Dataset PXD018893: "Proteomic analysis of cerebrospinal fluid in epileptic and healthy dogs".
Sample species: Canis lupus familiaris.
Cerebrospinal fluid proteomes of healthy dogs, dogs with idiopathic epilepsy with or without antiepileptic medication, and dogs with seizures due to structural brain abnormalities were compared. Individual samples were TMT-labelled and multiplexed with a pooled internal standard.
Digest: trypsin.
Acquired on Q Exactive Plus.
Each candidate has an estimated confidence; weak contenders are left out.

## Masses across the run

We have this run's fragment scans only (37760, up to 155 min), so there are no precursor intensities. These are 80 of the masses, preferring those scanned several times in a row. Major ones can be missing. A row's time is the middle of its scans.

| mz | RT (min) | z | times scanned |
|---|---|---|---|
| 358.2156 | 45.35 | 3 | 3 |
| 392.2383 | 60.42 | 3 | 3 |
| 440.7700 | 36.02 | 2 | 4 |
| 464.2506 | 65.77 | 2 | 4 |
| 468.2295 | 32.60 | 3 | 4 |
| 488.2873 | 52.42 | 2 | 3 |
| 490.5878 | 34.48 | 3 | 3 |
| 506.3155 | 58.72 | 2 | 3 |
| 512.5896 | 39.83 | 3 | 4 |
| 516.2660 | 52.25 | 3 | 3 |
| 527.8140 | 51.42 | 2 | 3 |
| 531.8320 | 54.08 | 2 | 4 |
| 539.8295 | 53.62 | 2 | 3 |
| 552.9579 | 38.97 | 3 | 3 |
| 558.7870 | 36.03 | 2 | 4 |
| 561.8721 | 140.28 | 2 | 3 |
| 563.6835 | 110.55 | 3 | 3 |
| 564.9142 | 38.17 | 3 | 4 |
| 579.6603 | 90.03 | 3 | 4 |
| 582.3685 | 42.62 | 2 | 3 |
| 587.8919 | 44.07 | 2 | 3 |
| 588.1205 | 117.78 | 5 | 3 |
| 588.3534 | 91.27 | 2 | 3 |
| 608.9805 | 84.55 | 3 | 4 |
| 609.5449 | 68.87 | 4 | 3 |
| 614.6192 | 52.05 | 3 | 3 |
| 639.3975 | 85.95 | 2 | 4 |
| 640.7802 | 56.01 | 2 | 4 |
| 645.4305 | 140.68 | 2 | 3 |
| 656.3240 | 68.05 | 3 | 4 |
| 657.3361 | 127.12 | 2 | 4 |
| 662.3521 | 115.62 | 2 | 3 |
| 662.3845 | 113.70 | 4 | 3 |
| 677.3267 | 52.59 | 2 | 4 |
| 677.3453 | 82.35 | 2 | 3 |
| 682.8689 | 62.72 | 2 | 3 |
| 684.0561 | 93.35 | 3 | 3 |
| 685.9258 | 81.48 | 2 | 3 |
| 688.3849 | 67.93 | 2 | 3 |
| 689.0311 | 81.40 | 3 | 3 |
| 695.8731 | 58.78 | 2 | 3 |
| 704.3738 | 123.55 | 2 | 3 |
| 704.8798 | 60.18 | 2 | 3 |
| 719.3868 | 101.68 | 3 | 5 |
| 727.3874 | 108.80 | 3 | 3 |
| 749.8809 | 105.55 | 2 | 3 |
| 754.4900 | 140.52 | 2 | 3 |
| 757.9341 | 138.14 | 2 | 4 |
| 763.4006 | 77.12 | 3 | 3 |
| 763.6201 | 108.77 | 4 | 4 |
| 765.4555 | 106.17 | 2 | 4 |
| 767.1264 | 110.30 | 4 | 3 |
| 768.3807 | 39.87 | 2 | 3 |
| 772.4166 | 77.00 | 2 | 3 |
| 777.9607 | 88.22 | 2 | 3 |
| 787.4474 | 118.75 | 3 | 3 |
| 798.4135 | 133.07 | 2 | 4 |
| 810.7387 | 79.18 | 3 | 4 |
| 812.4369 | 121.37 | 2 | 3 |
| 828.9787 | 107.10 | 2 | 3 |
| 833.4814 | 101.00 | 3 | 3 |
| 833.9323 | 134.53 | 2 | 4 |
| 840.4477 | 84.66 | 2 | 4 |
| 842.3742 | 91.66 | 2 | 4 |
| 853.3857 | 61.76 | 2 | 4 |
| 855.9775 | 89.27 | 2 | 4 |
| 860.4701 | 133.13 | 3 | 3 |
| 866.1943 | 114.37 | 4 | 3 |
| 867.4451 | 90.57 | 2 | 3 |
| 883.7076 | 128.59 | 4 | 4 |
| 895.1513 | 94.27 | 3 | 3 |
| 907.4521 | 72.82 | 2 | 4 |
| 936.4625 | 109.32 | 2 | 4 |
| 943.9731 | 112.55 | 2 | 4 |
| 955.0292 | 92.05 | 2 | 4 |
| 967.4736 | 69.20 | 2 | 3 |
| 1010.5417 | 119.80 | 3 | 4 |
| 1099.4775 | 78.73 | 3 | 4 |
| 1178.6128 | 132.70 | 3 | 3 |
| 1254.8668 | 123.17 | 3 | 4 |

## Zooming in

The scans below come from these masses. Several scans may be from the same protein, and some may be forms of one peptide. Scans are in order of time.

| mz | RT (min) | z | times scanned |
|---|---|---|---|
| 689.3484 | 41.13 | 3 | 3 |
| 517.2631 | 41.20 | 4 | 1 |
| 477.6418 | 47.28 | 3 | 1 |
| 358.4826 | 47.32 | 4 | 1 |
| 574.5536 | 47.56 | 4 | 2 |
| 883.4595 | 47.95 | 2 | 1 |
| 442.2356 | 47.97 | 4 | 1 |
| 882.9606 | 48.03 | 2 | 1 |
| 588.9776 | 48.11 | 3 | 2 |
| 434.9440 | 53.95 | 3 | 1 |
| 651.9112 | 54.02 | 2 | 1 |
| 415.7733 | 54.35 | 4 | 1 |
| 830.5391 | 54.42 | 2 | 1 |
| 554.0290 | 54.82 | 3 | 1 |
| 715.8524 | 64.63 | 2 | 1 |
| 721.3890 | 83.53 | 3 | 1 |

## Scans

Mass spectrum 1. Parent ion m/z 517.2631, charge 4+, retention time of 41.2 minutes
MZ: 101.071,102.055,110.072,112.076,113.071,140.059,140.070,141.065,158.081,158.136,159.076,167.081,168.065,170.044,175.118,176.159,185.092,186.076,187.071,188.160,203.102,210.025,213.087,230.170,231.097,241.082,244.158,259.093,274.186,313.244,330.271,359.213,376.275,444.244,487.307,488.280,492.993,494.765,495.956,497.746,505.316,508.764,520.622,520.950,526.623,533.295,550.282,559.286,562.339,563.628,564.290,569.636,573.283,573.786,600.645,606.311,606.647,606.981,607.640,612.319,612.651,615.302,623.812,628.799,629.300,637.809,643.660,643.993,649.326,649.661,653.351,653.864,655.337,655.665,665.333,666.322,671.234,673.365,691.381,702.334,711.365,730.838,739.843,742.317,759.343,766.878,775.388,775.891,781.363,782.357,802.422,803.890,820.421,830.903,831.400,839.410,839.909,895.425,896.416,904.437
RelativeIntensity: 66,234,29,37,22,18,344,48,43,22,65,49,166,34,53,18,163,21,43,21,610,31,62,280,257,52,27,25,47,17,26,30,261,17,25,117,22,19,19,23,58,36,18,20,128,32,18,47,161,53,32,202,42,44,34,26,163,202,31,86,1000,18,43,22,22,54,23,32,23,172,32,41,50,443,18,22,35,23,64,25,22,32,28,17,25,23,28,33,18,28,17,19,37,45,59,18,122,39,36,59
Ions assigned:
612.65  y11³⁺
203.10  a2
655.67  y12³⁺
230.17  whole tag
376.28  y1
231.10  b2
102.06  E immonium
569.64  y10³⁺
562.34  y3
526.62  y9³⁺
488.28  y8³⁺
159.08  internal EG-CO
691.38  y4
213.09  b2-H2O
505.32  y2
241.08  internal EE-H2O
559.29  b7²⁺
187.07  internal EG
623.81  b8²⁺
653.86  y7²⁺
820.42  y5
244.16  y2-H2O²⁺
259.09  internal EE
487.31  y2-H2O
673.37  y4-H2O
781.36  b11²⁺
550.28  b7-H2O²⁺
Potential peptides:
1) TEEEDRK[+229.1629]EEEGEK[+229.1629]	0.99

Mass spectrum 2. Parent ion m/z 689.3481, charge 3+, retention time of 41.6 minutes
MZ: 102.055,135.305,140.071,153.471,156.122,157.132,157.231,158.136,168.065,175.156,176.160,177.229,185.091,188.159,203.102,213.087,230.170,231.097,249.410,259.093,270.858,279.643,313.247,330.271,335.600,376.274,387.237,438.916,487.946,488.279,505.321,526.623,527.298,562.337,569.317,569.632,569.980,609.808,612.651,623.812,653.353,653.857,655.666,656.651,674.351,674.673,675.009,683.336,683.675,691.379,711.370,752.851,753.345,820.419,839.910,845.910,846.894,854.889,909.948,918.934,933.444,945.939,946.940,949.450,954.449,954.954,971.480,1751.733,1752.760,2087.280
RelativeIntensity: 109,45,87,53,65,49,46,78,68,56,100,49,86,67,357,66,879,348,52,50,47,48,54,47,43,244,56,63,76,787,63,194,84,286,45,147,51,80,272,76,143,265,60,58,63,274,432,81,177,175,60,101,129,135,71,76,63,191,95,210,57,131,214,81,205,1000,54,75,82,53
The same neutral mass as scan 1, in a different charge state and at about the same time. Shared peaks include scan 1's y2, y3, y4, y5, y7²⁺, y10³⁺, y11³⁺ and y12³⁺.
Ions assigned:
230.17  whole tag
203.10  a2
231.10  b2
562.34  y3
612.65  y11³⁺
653.86  y7²⁺
376.27  y1
683.68  precursor-NH3³⁺
691.38  y4
569.63  y10³⁺
820.42  y5
102.06  E immonium
752.85  b10²⁺
909.95  y11-NH3²⁺
683.34  precursor-H2O³⁺
949.45  y6
623.81  b8²⁺
213.09  b2-H2O
505.32  y2
674.35  y4-NH3
655.67  y12³⁺
Potential peptides:
1) TEEEDRK[+229.1629]EEEGEK[+229.1629]	0.99

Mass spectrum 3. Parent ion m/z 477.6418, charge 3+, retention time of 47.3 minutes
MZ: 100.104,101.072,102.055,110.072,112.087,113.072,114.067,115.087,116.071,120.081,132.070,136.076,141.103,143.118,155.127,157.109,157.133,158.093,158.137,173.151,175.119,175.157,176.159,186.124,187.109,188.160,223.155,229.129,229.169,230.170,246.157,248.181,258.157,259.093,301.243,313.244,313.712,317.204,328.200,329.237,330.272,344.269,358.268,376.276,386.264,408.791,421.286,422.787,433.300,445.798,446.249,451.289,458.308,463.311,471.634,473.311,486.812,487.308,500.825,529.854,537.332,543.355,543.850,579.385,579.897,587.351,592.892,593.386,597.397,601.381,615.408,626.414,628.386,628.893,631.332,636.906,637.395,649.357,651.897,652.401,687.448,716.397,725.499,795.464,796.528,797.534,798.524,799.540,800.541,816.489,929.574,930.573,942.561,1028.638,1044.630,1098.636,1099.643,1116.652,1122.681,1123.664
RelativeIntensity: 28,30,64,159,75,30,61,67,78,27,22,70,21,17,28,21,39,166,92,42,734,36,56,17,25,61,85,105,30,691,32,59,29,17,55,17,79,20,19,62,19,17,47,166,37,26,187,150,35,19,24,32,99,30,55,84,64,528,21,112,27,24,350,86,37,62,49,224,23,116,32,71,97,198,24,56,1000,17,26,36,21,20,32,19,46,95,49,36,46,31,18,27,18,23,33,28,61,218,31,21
Ions assigned:
175.12  y1
230.17  whole tag
487.31  b4²⁺
543.85  b5²⁺
593.39  b6²⁺
628.89  b7²⁺
158.09  y1-NH3
422.79  b3²⁺
229.13  y2-NH3
458.31  y4
112.09  R-NH3 immonium
102.06  E immonium
587.35  y5
471.63  precursor-H2O³⁺
358.27  b1
246.16  y2
537.33  y7²⁺
157.11  y1-H2O
716.40  y6
328.20  y3-NH3
330.27  a1
Potential peptides:
1) [+229.1629]-KK[+229.1629]EELVAR	0.95

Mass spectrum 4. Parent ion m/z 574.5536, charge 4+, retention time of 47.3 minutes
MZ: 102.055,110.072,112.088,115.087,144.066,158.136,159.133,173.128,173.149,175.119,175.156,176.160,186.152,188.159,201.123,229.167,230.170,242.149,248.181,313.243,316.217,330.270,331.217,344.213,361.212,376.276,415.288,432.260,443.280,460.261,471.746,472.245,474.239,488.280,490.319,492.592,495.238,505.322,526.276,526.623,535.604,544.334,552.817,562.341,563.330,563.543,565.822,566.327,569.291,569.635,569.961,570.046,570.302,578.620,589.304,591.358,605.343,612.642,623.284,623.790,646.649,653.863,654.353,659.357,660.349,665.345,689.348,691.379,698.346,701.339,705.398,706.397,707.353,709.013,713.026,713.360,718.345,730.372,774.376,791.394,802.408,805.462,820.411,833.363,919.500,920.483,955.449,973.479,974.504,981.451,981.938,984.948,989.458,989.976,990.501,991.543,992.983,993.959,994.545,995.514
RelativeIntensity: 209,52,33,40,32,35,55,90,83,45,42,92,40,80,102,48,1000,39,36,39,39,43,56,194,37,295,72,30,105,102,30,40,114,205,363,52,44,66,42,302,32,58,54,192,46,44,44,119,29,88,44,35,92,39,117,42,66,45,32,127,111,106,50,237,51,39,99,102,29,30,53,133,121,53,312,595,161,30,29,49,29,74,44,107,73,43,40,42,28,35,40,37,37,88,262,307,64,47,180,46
Relative to scan 1, this peptide measures about 229.16 Da heavier. Shared peaks include that scan's y3, y4, y5, y7²⁺, y8³⁺, y9³⁺, y10³⁺ and y11³⁺. Shifted by that mass: that scan's b2 to 460.26.
Ions assigned:
230.17  whole tag
526.62  y9³⁺
376.28  y1
102.06  E immonium
488.28  y8³⁺
562.34  y3
718.35  b4
589.30  b3
833.36  b5
653.86  y7²⁺
691.38  y4
460.26  b2
570.30  precursor-NH3⁴⁺
569.64  y10³⁺
505.32  y2
544.33  y3-H2O
331.22  b1
492.59  b8³⁺
612.64  y11³⁺
820.41  y5
495.24  b6²⁺
578.62  b10³⁺
665.35  b7-NH3²⁺
989.46  b6
570.05  precursor-H2O⁴⁺
112.09  R-NH3 immonium
535.60  b9³⁺
432.26  a2
802.41  y5-H2O
Potential peptides:
1) [+229.1629]-TEEEDRK[+229.1629]EEEGEK[+229.1629]	0.99

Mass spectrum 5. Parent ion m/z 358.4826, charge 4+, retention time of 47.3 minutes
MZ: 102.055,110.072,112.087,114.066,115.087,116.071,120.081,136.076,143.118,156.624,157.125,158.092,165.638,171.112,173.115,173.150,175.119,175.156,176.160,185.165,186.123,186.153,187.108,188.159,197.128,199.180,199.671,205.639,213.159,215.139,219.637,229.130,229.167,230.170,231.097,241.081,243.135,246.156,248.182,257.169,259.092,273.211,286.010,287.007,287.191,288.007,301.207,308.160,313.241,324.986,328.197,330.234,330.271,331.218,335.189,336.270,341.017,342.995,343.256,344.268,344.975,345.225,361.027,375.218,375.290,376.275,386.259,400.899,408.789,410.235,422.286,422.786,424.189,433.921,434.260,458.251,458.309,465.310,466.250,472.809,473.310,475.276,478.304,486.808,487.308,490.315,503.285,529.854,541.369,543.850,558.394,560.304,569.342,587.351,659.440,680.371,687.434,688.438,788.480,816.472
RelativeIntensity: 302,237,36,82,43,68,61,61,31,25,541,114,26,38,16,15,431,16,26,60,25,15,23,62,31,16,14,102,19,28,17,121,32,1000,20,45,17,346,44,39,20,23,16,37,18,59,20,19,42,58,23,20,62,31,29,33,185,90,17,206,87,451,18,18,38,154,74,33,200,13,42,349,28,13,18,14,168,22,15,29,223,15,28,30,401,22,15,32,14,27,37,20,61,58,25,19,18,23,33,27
Same neutral mass as scan 3, at another charge and at about the same time. The peaks in common include that scan's b3²⁺, b4²⁺, b5²⁺, y1, y2, y4 and y5.
Ions assigned:
230.17  whole tag
345.23  y3
175.12  y1
487.31  b4²⁺
422.79  b3²⁺
246.16  y2
102.06  E immonium
458.31  y4
229.13  y2-NH3
158.09  y1-NH3
330.27  a1
569.34  y5-H2O
587.35  y5
112.09  R-NH3 immonium
478.30  b4-H2O²⁺
543.85  b5²⁺
328.20  y3-NH3
173.12  y3²⁺
Potential peptides:
1) [+229.1629]-KK[+229.1629]EELVAR	0.60
2) K[+229.1629]K[+229.1629]EELVAR	0.30

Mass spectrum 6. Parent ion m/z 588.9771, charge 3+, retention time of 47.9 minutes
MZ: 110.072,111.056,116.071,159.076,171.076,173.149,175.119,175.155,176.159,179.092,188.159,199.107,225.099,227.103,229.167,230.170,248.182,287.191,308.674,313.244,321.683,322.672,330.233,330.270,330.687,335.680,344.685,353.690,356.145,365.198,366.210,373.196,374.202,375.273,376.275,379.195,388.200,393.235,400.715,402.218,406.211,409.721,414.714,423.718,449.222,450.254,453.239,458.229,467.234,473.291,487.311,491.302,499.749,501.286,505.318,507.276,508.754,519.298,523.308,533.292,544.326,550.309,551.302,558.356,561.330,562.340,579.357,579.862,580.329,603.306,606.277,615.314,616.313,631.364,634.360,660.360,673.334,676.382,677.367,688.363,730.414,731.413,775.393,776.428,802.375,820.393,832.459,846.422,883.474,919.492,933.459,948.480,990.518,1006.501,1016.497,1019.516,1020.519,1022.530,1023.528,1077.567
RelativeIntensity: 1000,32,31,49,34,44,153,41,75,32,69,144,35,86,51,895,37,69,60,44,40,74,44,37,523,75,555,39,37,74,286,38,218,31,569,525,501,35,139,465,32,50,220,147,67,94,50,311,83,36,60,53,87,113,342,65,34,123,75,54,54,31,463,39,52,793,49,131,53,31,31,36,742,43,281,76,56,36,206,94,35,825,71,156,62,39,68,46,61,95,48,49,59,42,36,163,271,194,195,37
Ions assigned:
110.07  H immonium
230.17  whole tag
731.41  y4
376.28  y1
344.69  b4²⁺
379.20  b5-H2O²⁺
388.20  b5²⁺
551.30  b3
505.32  y2
458.23  b7-H2O²⁺
366.21  y4²⁺
634.36  y3
414.71  b6-H2O²⁺
423.72  b6²⁺
199.11  internal TP
919.49  y6
688.36  b4
450.25  b2
227.10  internal PE
467.23  b7²⁺
335.68  b4-H2O²⁺
523.31  a3
775.39  b5
832.46  y5
487.31  y2-H2O
533.29  b3-H2O
159.08  internal GT
933.46  b7
846.42  b6
356.15  internal PEE
1077.57  y8
1016.50  b8-H2O
225.10  internal HS
393.24  b1
508.75  b8-H2O²⁺
Potential peptides:
1) [+229.1629]-YGTHSASTPEEK[+229.1629]	0.99

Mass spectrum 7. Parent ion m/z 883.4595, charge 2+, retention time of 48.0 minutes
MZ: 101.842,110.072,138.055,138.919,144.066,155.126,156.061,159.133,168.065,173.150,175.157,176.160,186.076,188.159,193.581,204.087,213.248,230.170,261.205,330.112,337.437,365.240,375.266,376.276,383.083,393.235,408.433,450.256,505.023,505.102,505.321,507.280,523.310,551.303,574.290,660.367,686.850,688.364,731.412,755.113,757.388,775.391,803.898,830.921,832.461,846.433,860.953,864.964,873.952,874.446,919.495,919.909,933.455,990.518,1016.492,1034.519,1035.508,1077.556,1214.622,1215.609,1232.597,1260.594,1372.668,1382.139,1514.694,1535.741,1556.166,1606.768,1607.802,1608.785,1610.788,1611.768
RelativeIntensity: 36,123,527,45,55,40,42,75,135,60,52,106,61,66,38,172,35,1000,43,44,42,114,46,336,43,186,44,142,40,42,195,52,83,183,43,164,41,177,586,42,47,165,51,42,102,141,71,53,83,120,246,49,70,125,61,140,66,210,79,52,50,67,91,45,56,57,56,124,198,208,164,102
Ions assigned:
230.17  whole tag
731.41  y4
376.28  y1
919.50  y6
1077.56  y8
505.32  y2
393.24  b1
551.30  b3
688.36  b4
775.39  b5
660.37  a4
450.26  b2
846.43  b6
1034.52  b8
990.52  y7
110.07  H immonium
874.45  precursor-NH3²⁺
365.24  a1
832.46  y5
523.31  a3
873.95  precursor-H2O²⁺
1214.62  y9
933.46  b7
1260.59  b10
1016.49  b8-H2O
757.39  b5-H2O
686.85  y11²⁺
Potential peptides:
1) [+229.1629]-YGTHSASTPEEK[+229.1629] with an M+1 precursor	0.99

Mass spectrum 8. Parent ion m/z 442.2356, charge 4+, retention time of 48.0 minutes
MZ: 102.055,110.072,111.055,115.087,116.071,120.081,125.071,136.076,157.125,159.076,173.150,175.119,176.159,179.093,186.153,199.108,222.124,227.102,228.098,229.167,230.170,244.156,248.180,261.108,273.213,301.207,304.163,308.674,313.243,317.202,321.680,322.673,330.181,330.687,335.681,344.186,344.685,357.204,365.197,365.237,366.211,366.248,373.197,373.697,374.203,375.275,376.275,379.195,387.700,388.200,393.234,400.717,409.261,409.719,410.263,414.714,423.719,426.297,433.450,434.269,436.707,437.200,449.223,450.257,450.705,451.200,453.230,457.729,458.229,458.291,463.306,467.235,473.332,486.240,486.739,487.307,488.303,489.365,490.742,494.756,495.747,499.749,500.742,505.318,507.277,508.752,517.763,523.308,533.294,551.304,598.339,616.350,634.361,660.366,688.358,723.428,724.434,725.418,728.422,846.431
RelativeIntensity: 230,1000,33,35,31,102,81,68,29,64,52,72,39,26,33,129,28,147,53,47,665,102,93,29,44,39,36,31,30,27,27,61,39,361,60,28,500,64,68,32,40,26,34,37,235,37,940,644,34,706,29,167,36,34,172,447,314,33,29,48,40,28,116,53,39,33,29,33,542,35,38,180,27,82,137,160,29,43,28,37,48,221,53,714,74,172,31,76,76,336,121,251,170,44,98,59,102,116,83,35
Ions assigned:
110.07  H immonium
376.28  y1
505.32  y2
388.20  b5²⁺
230.17  whole tag
379.20  b5-H2O²⁺
344.69  b4²⁺
414.71  b6-H2O²⁺
551.30  b3
423.72  b6²⁺
616.35  y3-H2O
102.06  E immonium
467.24  b7²⁺
508.75  b8-H2O²⁺
634.36  y3
487.31  y2-H2O
227.10  internal PE
199.11  internal TP
244.16  y2-H2O²⁺
688.36  b4
523.31  a3
533.29  b3-H2O
136.08  Y immonium
357.20  y4-H2O²⁺
159.08  internal GT
335.68  b4-H2O²⁺
450.26  b2
660.37  a4
366.21  y4²⁺
846.43  b6
365.24  a1
517.76  b8²⁺
393.23  b1
Potential peptides:
1) [+229.1629]-YGTHSASTPEEK[+229.1629] with an M+1 precursor	0.99

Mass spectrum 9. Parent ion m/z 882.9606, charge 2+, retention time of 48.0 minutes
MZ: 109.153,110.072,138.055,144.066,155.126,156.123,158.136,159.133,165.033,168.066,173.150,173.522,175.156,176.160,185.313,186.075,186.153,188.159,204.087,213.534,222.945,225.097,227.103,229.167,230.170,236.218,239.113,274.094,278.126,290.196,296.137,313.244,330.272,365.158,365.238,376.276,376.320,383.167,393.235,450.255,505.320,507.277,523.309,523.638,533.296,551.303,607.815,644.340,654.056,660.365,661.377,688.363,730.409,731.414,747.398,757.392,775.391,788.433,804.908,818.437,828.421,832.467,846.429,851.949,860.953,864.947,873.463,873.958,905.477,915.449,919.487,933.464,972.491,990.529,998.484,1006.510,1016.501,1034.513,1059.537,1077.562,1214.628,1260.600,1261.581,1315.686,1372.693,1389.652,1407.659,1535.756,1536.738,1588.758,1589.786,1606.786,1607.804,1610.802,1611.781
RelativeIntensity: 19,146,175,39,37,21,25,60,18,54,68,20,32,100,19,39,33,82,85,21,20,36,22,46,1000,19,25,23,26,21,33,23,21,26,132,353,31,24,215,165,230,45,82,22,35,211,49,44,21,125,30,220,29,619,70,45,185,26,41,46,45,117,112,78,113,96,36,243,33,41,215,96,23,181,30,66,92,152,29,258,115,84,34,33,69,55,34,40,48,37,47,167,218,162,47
Same neutral mass as scan 6, at another charge and at about the same time. Shared peaks include scan 6's b6, b7, y1, y2, y4, y5, y6 and y8.
Ions assigned:
230.17  whole tag
731.41  y4
376.28  y1
1077.56  y8
873.96  precursor-H2O²⁺
505.32  y2
688.36  b4
919.49  y6
393.24  b1
551.30  b3
775.39  b5
990.53  y7
450.26  b2
1034.51  b8
110.07  H immonium
365.24  a1
660.37  a4
832.47  y5
1214.63  y9
846.43  b6
933.46  b7
1016.50  b8-H2O
1260.60  b10
523.31  a3
747.40  a5
1372.69  y11
1006.51  a8
1389.65  b11
607.82  y9²⁺
818.44  a6
757.39  b5-H2O
828.42  b6-H2O
915.45  b7-H2O
225.10  internal HS
533.30  b3-H2O
296.14  internal GTH
278.13  internal GTH-H2O
239.11  internal TH
383.17  internal GTHS
227.10  internal PE
Potential peptides:
1) [+229.1629]-YGTHSASTPEEK[+229.1629]	0.99

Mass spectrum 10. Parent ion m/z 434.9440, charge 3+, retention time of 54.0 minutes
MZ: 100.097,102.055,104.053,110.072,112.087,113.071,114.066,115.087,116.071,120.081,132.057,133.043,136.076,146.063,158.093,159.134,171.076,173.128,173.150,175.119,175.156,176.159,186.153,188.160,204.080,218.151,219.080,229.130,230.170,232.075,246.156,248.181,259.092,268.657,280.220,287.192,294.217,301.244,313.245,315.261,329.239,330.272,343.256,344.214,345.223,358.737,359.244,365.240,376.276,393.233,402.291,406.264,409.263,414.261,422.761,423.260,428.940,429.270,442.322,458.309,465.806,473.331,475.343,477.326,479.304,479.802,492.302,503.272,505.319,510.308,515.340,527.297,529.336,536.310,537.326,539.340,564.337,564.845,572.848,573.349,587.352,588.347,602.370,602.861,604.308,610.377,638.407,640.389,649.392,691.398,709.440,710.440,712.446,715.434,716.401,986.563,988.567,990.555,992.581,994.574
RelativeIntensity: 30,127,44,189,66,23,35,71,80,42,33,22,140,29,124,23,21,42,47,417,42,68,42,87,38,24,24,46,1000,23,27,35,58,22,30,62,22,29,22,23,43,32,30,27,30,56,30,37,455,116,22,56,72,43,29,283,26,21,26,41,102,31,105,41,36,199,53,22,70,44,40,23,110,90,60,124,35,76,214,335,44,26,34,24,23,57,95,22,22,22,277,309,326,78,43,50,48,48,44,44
Compared with scan 3, this peptide measures about 128.09 Da lighter. The peaks in common include that scan's y1, y2, y4, y5 and y6. Moved by the same mass, divided by the ion's charge: that scan's b3²⁺ to 358.74 (b2²⁺ here), b4²⁺ to 423.26 (b3²⁺ here), b5²⁺ to 479.80 (b4²⁺ here), b6²⁺ to 529.34 (b5²⁺ here).
Ions assigned:
230.17  whole tag
175.12  y1
423.26  b3²⁺
479.80  b4²⁺
102.06  E immonium
158.09  y1-NH3
529.34  b5²⁺
112.09  R-NH3 immonium
358.74  b2²⁺
229.13  y2-NH3
587.35  y5
716.40  y6
458.31  y4
345.22  y3
246.16  y2
428.94  precursor-H2O³⁺
294.22  b1²⁺
429.27  precursor-NH3³⁺
Potential peptides:
1) [+229.1629]-K[+229.1629]EELVAR	0.99

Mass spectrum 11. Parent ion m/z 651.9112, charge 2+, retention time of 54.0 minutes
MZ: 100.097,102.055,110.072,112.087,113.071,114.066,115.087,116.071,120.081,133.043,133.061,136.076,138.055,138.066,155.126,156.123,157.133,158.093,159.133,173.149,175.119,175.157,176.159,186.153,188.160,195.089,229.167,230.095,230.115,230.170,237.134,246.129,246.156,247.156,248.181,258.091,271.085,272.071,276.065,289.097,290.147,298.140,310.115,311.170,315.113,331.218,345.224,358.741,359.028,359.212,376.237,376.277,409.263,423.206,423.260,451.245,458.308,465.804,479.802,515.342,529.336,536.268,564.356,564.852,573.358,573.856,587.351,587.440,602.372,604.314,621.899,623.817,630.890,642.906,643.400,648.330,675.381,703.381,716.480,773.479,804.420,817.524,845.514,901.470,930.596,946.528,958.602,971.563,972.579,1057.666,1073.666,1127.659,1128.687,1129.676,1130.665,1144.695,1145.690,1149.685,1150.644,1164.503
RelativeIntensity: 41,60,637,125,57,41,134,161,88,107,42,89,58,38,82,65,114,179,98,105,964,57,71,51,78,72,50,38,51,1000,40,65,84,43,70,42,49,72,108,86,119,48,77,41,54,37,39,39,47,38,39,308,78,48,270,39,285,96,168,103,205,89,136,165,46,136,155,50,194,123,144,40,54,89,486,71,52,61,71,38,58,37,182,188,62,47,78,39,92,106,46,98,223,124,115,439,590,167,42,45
The same neutral mass as scan 10, in a different charge state and at about the same time. Recurring here: scan 10's b4²⁺, b5²⁺, y1, y2, y3, y4 and y5.
Ions assigned:
230.17  whole tag
175.12  y1
643.40  precursor-NH3²⁺
458.31  y4
529.34  b5²⁺
845.51  b3
158.09  y1-NH3
479.80  b4²⁺
564.85  b6²⁺
587.35  y5
112.09  R-NH3 immonium
1057.67  b5
642.91  precursor-H2O²⁺
246.16  y2
958.60  b4
930.60  a4
102.06  E immonium
345.22  y3
817.52  a3
Potential peptides:
1) [+229.1629]-K[+229.1629]EELVAR	0.85

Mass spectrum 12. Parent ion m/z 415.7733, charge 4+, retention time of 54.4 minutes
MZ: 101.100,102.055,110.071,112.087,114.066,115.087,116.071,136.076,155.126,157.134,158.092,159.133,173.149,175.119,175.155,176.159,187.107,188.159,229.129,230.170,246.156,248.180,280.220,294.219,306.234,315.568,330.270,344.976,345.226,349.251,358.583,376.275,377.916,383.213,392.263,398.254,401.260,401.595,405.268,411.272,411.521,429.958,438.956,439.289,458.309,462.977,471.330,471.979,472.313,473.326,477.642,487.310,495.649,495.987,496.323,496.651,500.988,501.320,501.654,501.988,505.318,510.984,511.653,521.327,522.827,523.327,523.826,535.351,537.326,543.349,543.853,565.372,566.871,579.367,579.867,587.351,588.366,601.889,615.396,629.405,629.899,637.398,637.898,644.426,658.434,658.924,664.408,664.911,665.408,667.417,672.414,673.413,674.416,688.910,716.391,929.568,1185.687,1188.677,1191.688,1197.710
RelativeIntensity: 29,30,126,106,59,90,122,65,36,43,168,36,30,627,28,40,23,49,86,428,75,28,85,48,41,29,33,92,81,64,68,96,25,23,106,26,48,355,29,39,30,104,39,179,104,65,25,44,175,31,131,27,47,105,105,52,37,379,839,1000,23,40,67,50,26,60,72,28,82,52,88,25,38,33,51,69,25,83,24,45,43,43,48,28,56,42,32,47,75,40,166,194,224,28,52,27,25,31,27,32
Compared with scan 3, this peptide measures about 229.16 Da heavier. Recurring here: scan 3's y1, y2, y4, y5, y6 and y7²⁺. Moved by the same mass, divided by the ion's charge: scan 3's b4²⁺ to 601.89, b5²⁺ to 658.43.
Ions assigned:
175.12  y1
230.17  whole tag
401.60  b4³⁺
439.29  b5³⁺
472.31  b6³⁺
158.09  y1-NH3
112.09  R-NH3 immonium
496.32  b7³⁺ iso1
495.99  b7³⁺
458.31  y4
229.13  y2-NH3
601.89  b4²⁺
537.33  y7²⁺
345.23  y3
246.16  y2
587.35  y5
358.58  b3³⁺
658.43  b5²⁺
716.39  y6
294.22  b1²⁺
411.27  precursor-H2O⁴⁺
102.06  E immonium
411.52  precursor-NH3⁴⁺
315.57  b2³⁺
Potential peptides:
1) [+229.1629]-K[+229.1629]K[+229.1629]EELVAR	0.99

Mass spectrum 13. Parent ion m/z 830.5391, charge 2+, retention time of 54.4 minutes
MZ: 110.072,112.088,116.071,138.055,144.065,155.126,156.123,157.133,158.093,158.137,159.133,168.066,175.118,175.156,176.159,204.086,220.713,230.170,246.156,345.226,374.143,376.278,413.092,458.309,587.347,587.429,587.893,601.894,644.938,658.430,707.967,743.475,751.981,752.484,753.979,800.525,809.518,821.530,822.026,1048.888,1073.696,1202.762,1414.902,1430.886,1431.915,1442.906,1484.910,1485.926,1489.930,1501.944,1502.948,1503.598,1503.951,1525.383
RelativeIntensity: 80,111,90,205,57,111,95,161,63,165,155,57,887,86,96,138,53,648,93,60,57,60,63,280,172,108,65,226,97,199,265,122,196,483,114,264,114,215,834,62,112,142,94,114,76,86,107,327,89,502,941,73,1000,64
The same neutral mass as scan 12, in a different charge state and at about the same time. The peaks in common include that scan's b4²⁺, b5²⁺, y1, y2, y3, y4 and y5.
Ions assigned:
175.12  y1
822.03  precursor-NH3²⁺
230.17  whole tag
458.31  y4
707.97  b6²⁺
601.89  b4²⁺
821.53  precursor-H2O²⁺
658.43  b5²⁺
587.35  y5
1202.76  b4
743.48  b7²⁺
112.09  R-NH3 immonium
587.43  b1
1414.90  b6
246.16  y2
158.09  y1-NH3
345.23  y3
Potential peptides:
1) [+229.1629]-K[+229.1629]K[+229.1629]EELVAR	0.99

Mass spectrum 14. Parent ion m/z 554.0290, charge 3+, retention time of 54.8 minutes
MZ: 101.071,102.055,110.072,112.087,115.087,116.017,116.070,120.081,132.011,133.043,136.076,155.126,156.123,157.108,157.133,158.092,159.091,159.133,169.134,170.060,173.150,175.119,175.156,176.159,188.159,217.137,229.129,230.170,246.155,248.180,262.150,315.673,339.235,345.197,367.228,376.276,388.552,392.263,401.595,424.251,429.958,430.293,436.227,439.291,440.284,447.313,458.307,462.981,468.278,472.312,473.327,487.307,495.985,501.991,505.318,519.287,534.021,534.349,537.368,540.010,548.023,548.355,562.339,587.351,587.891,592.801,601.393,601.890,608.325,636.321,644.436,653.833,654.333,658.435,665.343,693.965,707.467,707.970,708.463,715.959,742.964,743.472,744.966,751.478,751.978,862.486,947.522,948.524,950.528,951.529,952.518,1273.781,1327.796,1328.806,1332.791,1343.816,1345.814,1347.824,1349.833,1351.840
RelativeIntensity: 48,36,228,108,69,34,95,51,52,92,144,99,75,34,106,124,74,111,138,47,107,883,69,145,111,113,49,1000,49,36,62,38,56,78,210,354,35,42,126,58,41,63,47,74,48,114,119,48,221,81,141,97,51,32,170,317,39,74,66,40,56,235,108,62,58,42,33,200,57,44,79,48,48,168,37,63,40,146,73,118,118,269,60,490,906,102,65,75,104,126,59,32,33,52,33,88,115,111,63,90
The same neutral mass as scan 12, in a different charge state and at about the same time. Recurring here: scan 12's b4²⁺, b5²⁺, y1, y2, y4 and y5.
Ions assigned:
230.17  whole tag
175.12  y1
548.36  precursor-NH3³⁺
601.89  b4²⁺
658.44  b5²⁺
707.97  b6²⁺
158.09  y1-NH3
458.31  y4
112.09  R-NH3 immonium
537.37  b3²⁺
587.35  y5
548.02  precursor-H2O³⁺
229.13  y2-NH3
246.16  y2
102.06  E immonium
157.11  y1-H2O
Potential peptides:
1) [+229.1629]-K[+229.1629]K[+229.1629]EELVAR	0.98

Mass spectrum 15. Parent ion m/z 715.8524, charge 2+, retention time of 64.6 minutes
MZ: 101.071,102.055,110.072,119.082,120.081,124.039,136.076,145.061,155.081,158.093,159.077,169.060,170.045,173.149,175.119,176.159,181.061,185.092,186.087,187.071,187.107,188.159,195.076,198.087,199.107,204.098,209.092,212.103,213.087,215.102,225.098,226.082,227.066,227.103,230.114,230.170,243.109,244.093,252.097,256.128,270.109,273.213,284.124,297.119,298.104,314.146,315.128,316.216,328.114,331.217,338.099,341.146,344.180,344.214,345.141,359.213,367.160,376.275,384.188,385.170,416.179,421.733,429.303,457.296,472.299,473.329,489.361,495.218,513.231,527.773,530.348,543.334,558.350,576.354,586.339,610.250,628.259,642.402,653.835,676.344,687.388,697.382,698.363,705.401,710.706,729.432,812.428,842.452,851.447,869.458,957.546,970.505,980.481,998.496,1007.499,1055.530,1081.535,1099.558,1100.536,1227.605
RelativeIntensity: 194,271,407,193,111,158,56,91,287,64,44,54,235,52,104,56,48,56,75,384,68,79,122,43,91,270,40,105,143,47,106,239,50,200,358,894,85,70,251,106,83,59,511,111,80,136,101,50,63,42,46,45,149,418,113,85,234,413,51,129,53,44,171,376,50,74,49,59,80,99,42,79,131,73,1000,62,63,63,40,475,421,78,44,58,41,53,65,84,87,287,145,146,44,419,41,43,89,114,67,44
Ions assigned:
586.34  b3
230.17  whole tag
284.12  internal EPG
998.50  b7
344.21  b1
187.07  y2-NH3
457.30  b2
869.46  b6
102.06  E immonium
204.10  y2
101.07  Q immonium
429.30  a2
970.51  a7
314.15  y3-H2O
558.35  a3
385.17  internal PGET
1099.56  b8
315.13  y3-NH3
1081.54  b8-H2O
851.45  b6-H2O
513.23  internal PGETQ
186.09  y2-H2O
812.43  b5
416.18  y4-NH3
316.22  a1
698.36  b4-NH3
1227.61  b9
980.48  b7-H2O
Potential peptides:
1) [+229.1629]-NLEEPGETQNA	0.99

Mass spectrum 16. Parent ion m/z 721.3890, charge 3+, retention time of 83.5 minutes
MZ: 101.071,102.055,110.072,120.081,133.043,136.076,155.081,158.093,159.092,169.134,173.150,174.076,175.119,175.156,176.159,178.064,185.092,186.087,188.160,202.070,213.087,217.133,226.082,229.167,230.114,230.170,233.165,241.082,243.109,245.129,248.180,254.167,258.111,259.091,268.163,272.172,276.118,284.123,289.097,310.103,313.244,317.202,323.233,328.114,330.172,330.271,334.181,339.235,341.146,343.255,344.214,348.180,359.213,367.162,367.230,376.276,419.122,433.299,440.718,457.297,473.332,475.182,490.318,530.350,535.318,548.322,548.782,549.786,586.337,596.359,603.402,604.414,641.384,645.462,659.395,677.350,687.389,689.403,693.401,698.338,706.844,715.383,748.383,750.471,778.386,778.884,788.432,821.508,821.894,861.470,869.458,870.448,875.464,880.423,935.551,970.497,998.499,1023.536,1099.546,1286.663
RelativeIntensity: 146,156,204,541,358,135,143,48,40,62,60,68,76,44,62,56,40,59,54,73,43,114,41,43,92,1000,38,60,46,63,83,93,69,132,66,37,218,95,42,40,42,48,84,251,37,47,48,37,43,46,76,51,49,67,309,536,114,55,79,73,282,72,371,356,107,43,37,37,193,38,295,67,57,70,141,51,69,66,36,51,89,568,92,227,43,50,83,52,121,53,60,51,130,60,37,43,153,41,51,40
Against scan 15, the neutral mass is about 731.45 Da heavier. Recurring here: scan 15's b1, b2, b3, b6, b7 and b8. Shifted by that mass: scan 15's y2 to 935.55 (y6 here).
Ions assigned:
230.17  whole tag
715.38  b4
120.08  F immonium
376.28  y1
490.32  y2
603.40  y3
750.47  y4
586.34  b3
102.06  E immonium
998.50  b7
101.07  Q immonium
284.12  internal EPG
344.21  b1
457.30  b2
687.39  a4
869.46  b6
821.51  y5
1099.55  b8
970.50  a7
935.55  y6
Potential peptides:
1) [+229.1629]-NLEEPGETQNAFLNK[+229.1629]	0.99

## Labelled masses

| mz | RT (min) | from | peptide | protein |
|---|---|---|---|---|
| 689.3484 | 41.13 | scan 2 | TEEEDRK[+229.1629]EEEGEK[+229.1629] | SHLD1 |
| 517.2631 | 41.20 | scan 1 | TEEEDRK[+229.1629]EEEGEK[+229.1629] | SHLD1 |
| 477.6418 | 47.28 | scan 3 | [+229.1629]-KK[+229.1629]EELVAR | SHLD1 |
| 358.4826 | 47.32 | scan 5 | [+229.1629]-KK[+229.1629]EELVAR (site uncertain) | SHLD1 |
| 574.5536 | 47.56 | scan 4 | [+229.1629]-TEEEDRK[+229.1629]EEEGEK[+229.1629] | SHLD1 |
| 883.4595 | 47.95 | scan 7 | [+229.1629]-YGTHSASTPEEK[+229.1629] with an M+1 precursor | SHLD1 |
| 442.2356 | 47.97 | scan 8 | [+229.1629]-YGTHSASTPEEK[+229.1629] with an M+1 precursor | SHLD1 |
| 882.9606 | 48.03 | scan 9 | [+229.1629]-YGTHSASTPEEK[+229.1629] | SHLD1 |
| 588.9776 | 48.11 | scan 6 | [+229.1629]-YGTHSASTPEEK[+229.1629] | SHLD1 |
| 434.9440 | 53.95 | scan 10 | [+229.1629]-K[+229.1629]EELVAR | SHLD1 |
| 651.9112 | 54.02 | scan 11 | [+229.1629]-K[+229.1629]EELVAR | SHLD1 |
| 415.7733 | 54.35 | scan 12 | [+229.1629]-K[+229.1629]K[+229.1629]EELVAR | SHLD1 |
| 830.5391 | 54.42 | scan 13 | [+229.1629]-K[+229.1629]K[+229.1629]EELVAR | SHLD1 |
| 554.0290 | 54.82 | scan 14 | [+229.1629]-K[+229.1629]K[+229.1629]EELVAR | SHLD1 |
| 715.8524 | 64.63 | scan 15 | [+229.1629]-NLEEPGETQNA | SHLD1 |
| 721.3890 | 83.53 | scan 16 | [+229.1629]-NLEEPGETQNAFLNK[+229.1629] | SHLD1 |

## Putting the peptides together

- Scans 1, 2, 3, 4, 5, 6, 7, 8, 9, 10, 11, 12, 13, 14, 15 and 16: 6 peptides of Secretogranin-1 (SHLD1, A0A8C0QEE4). These scans cover residues 282-294, 309-323 and 331-350 of its 796 residues.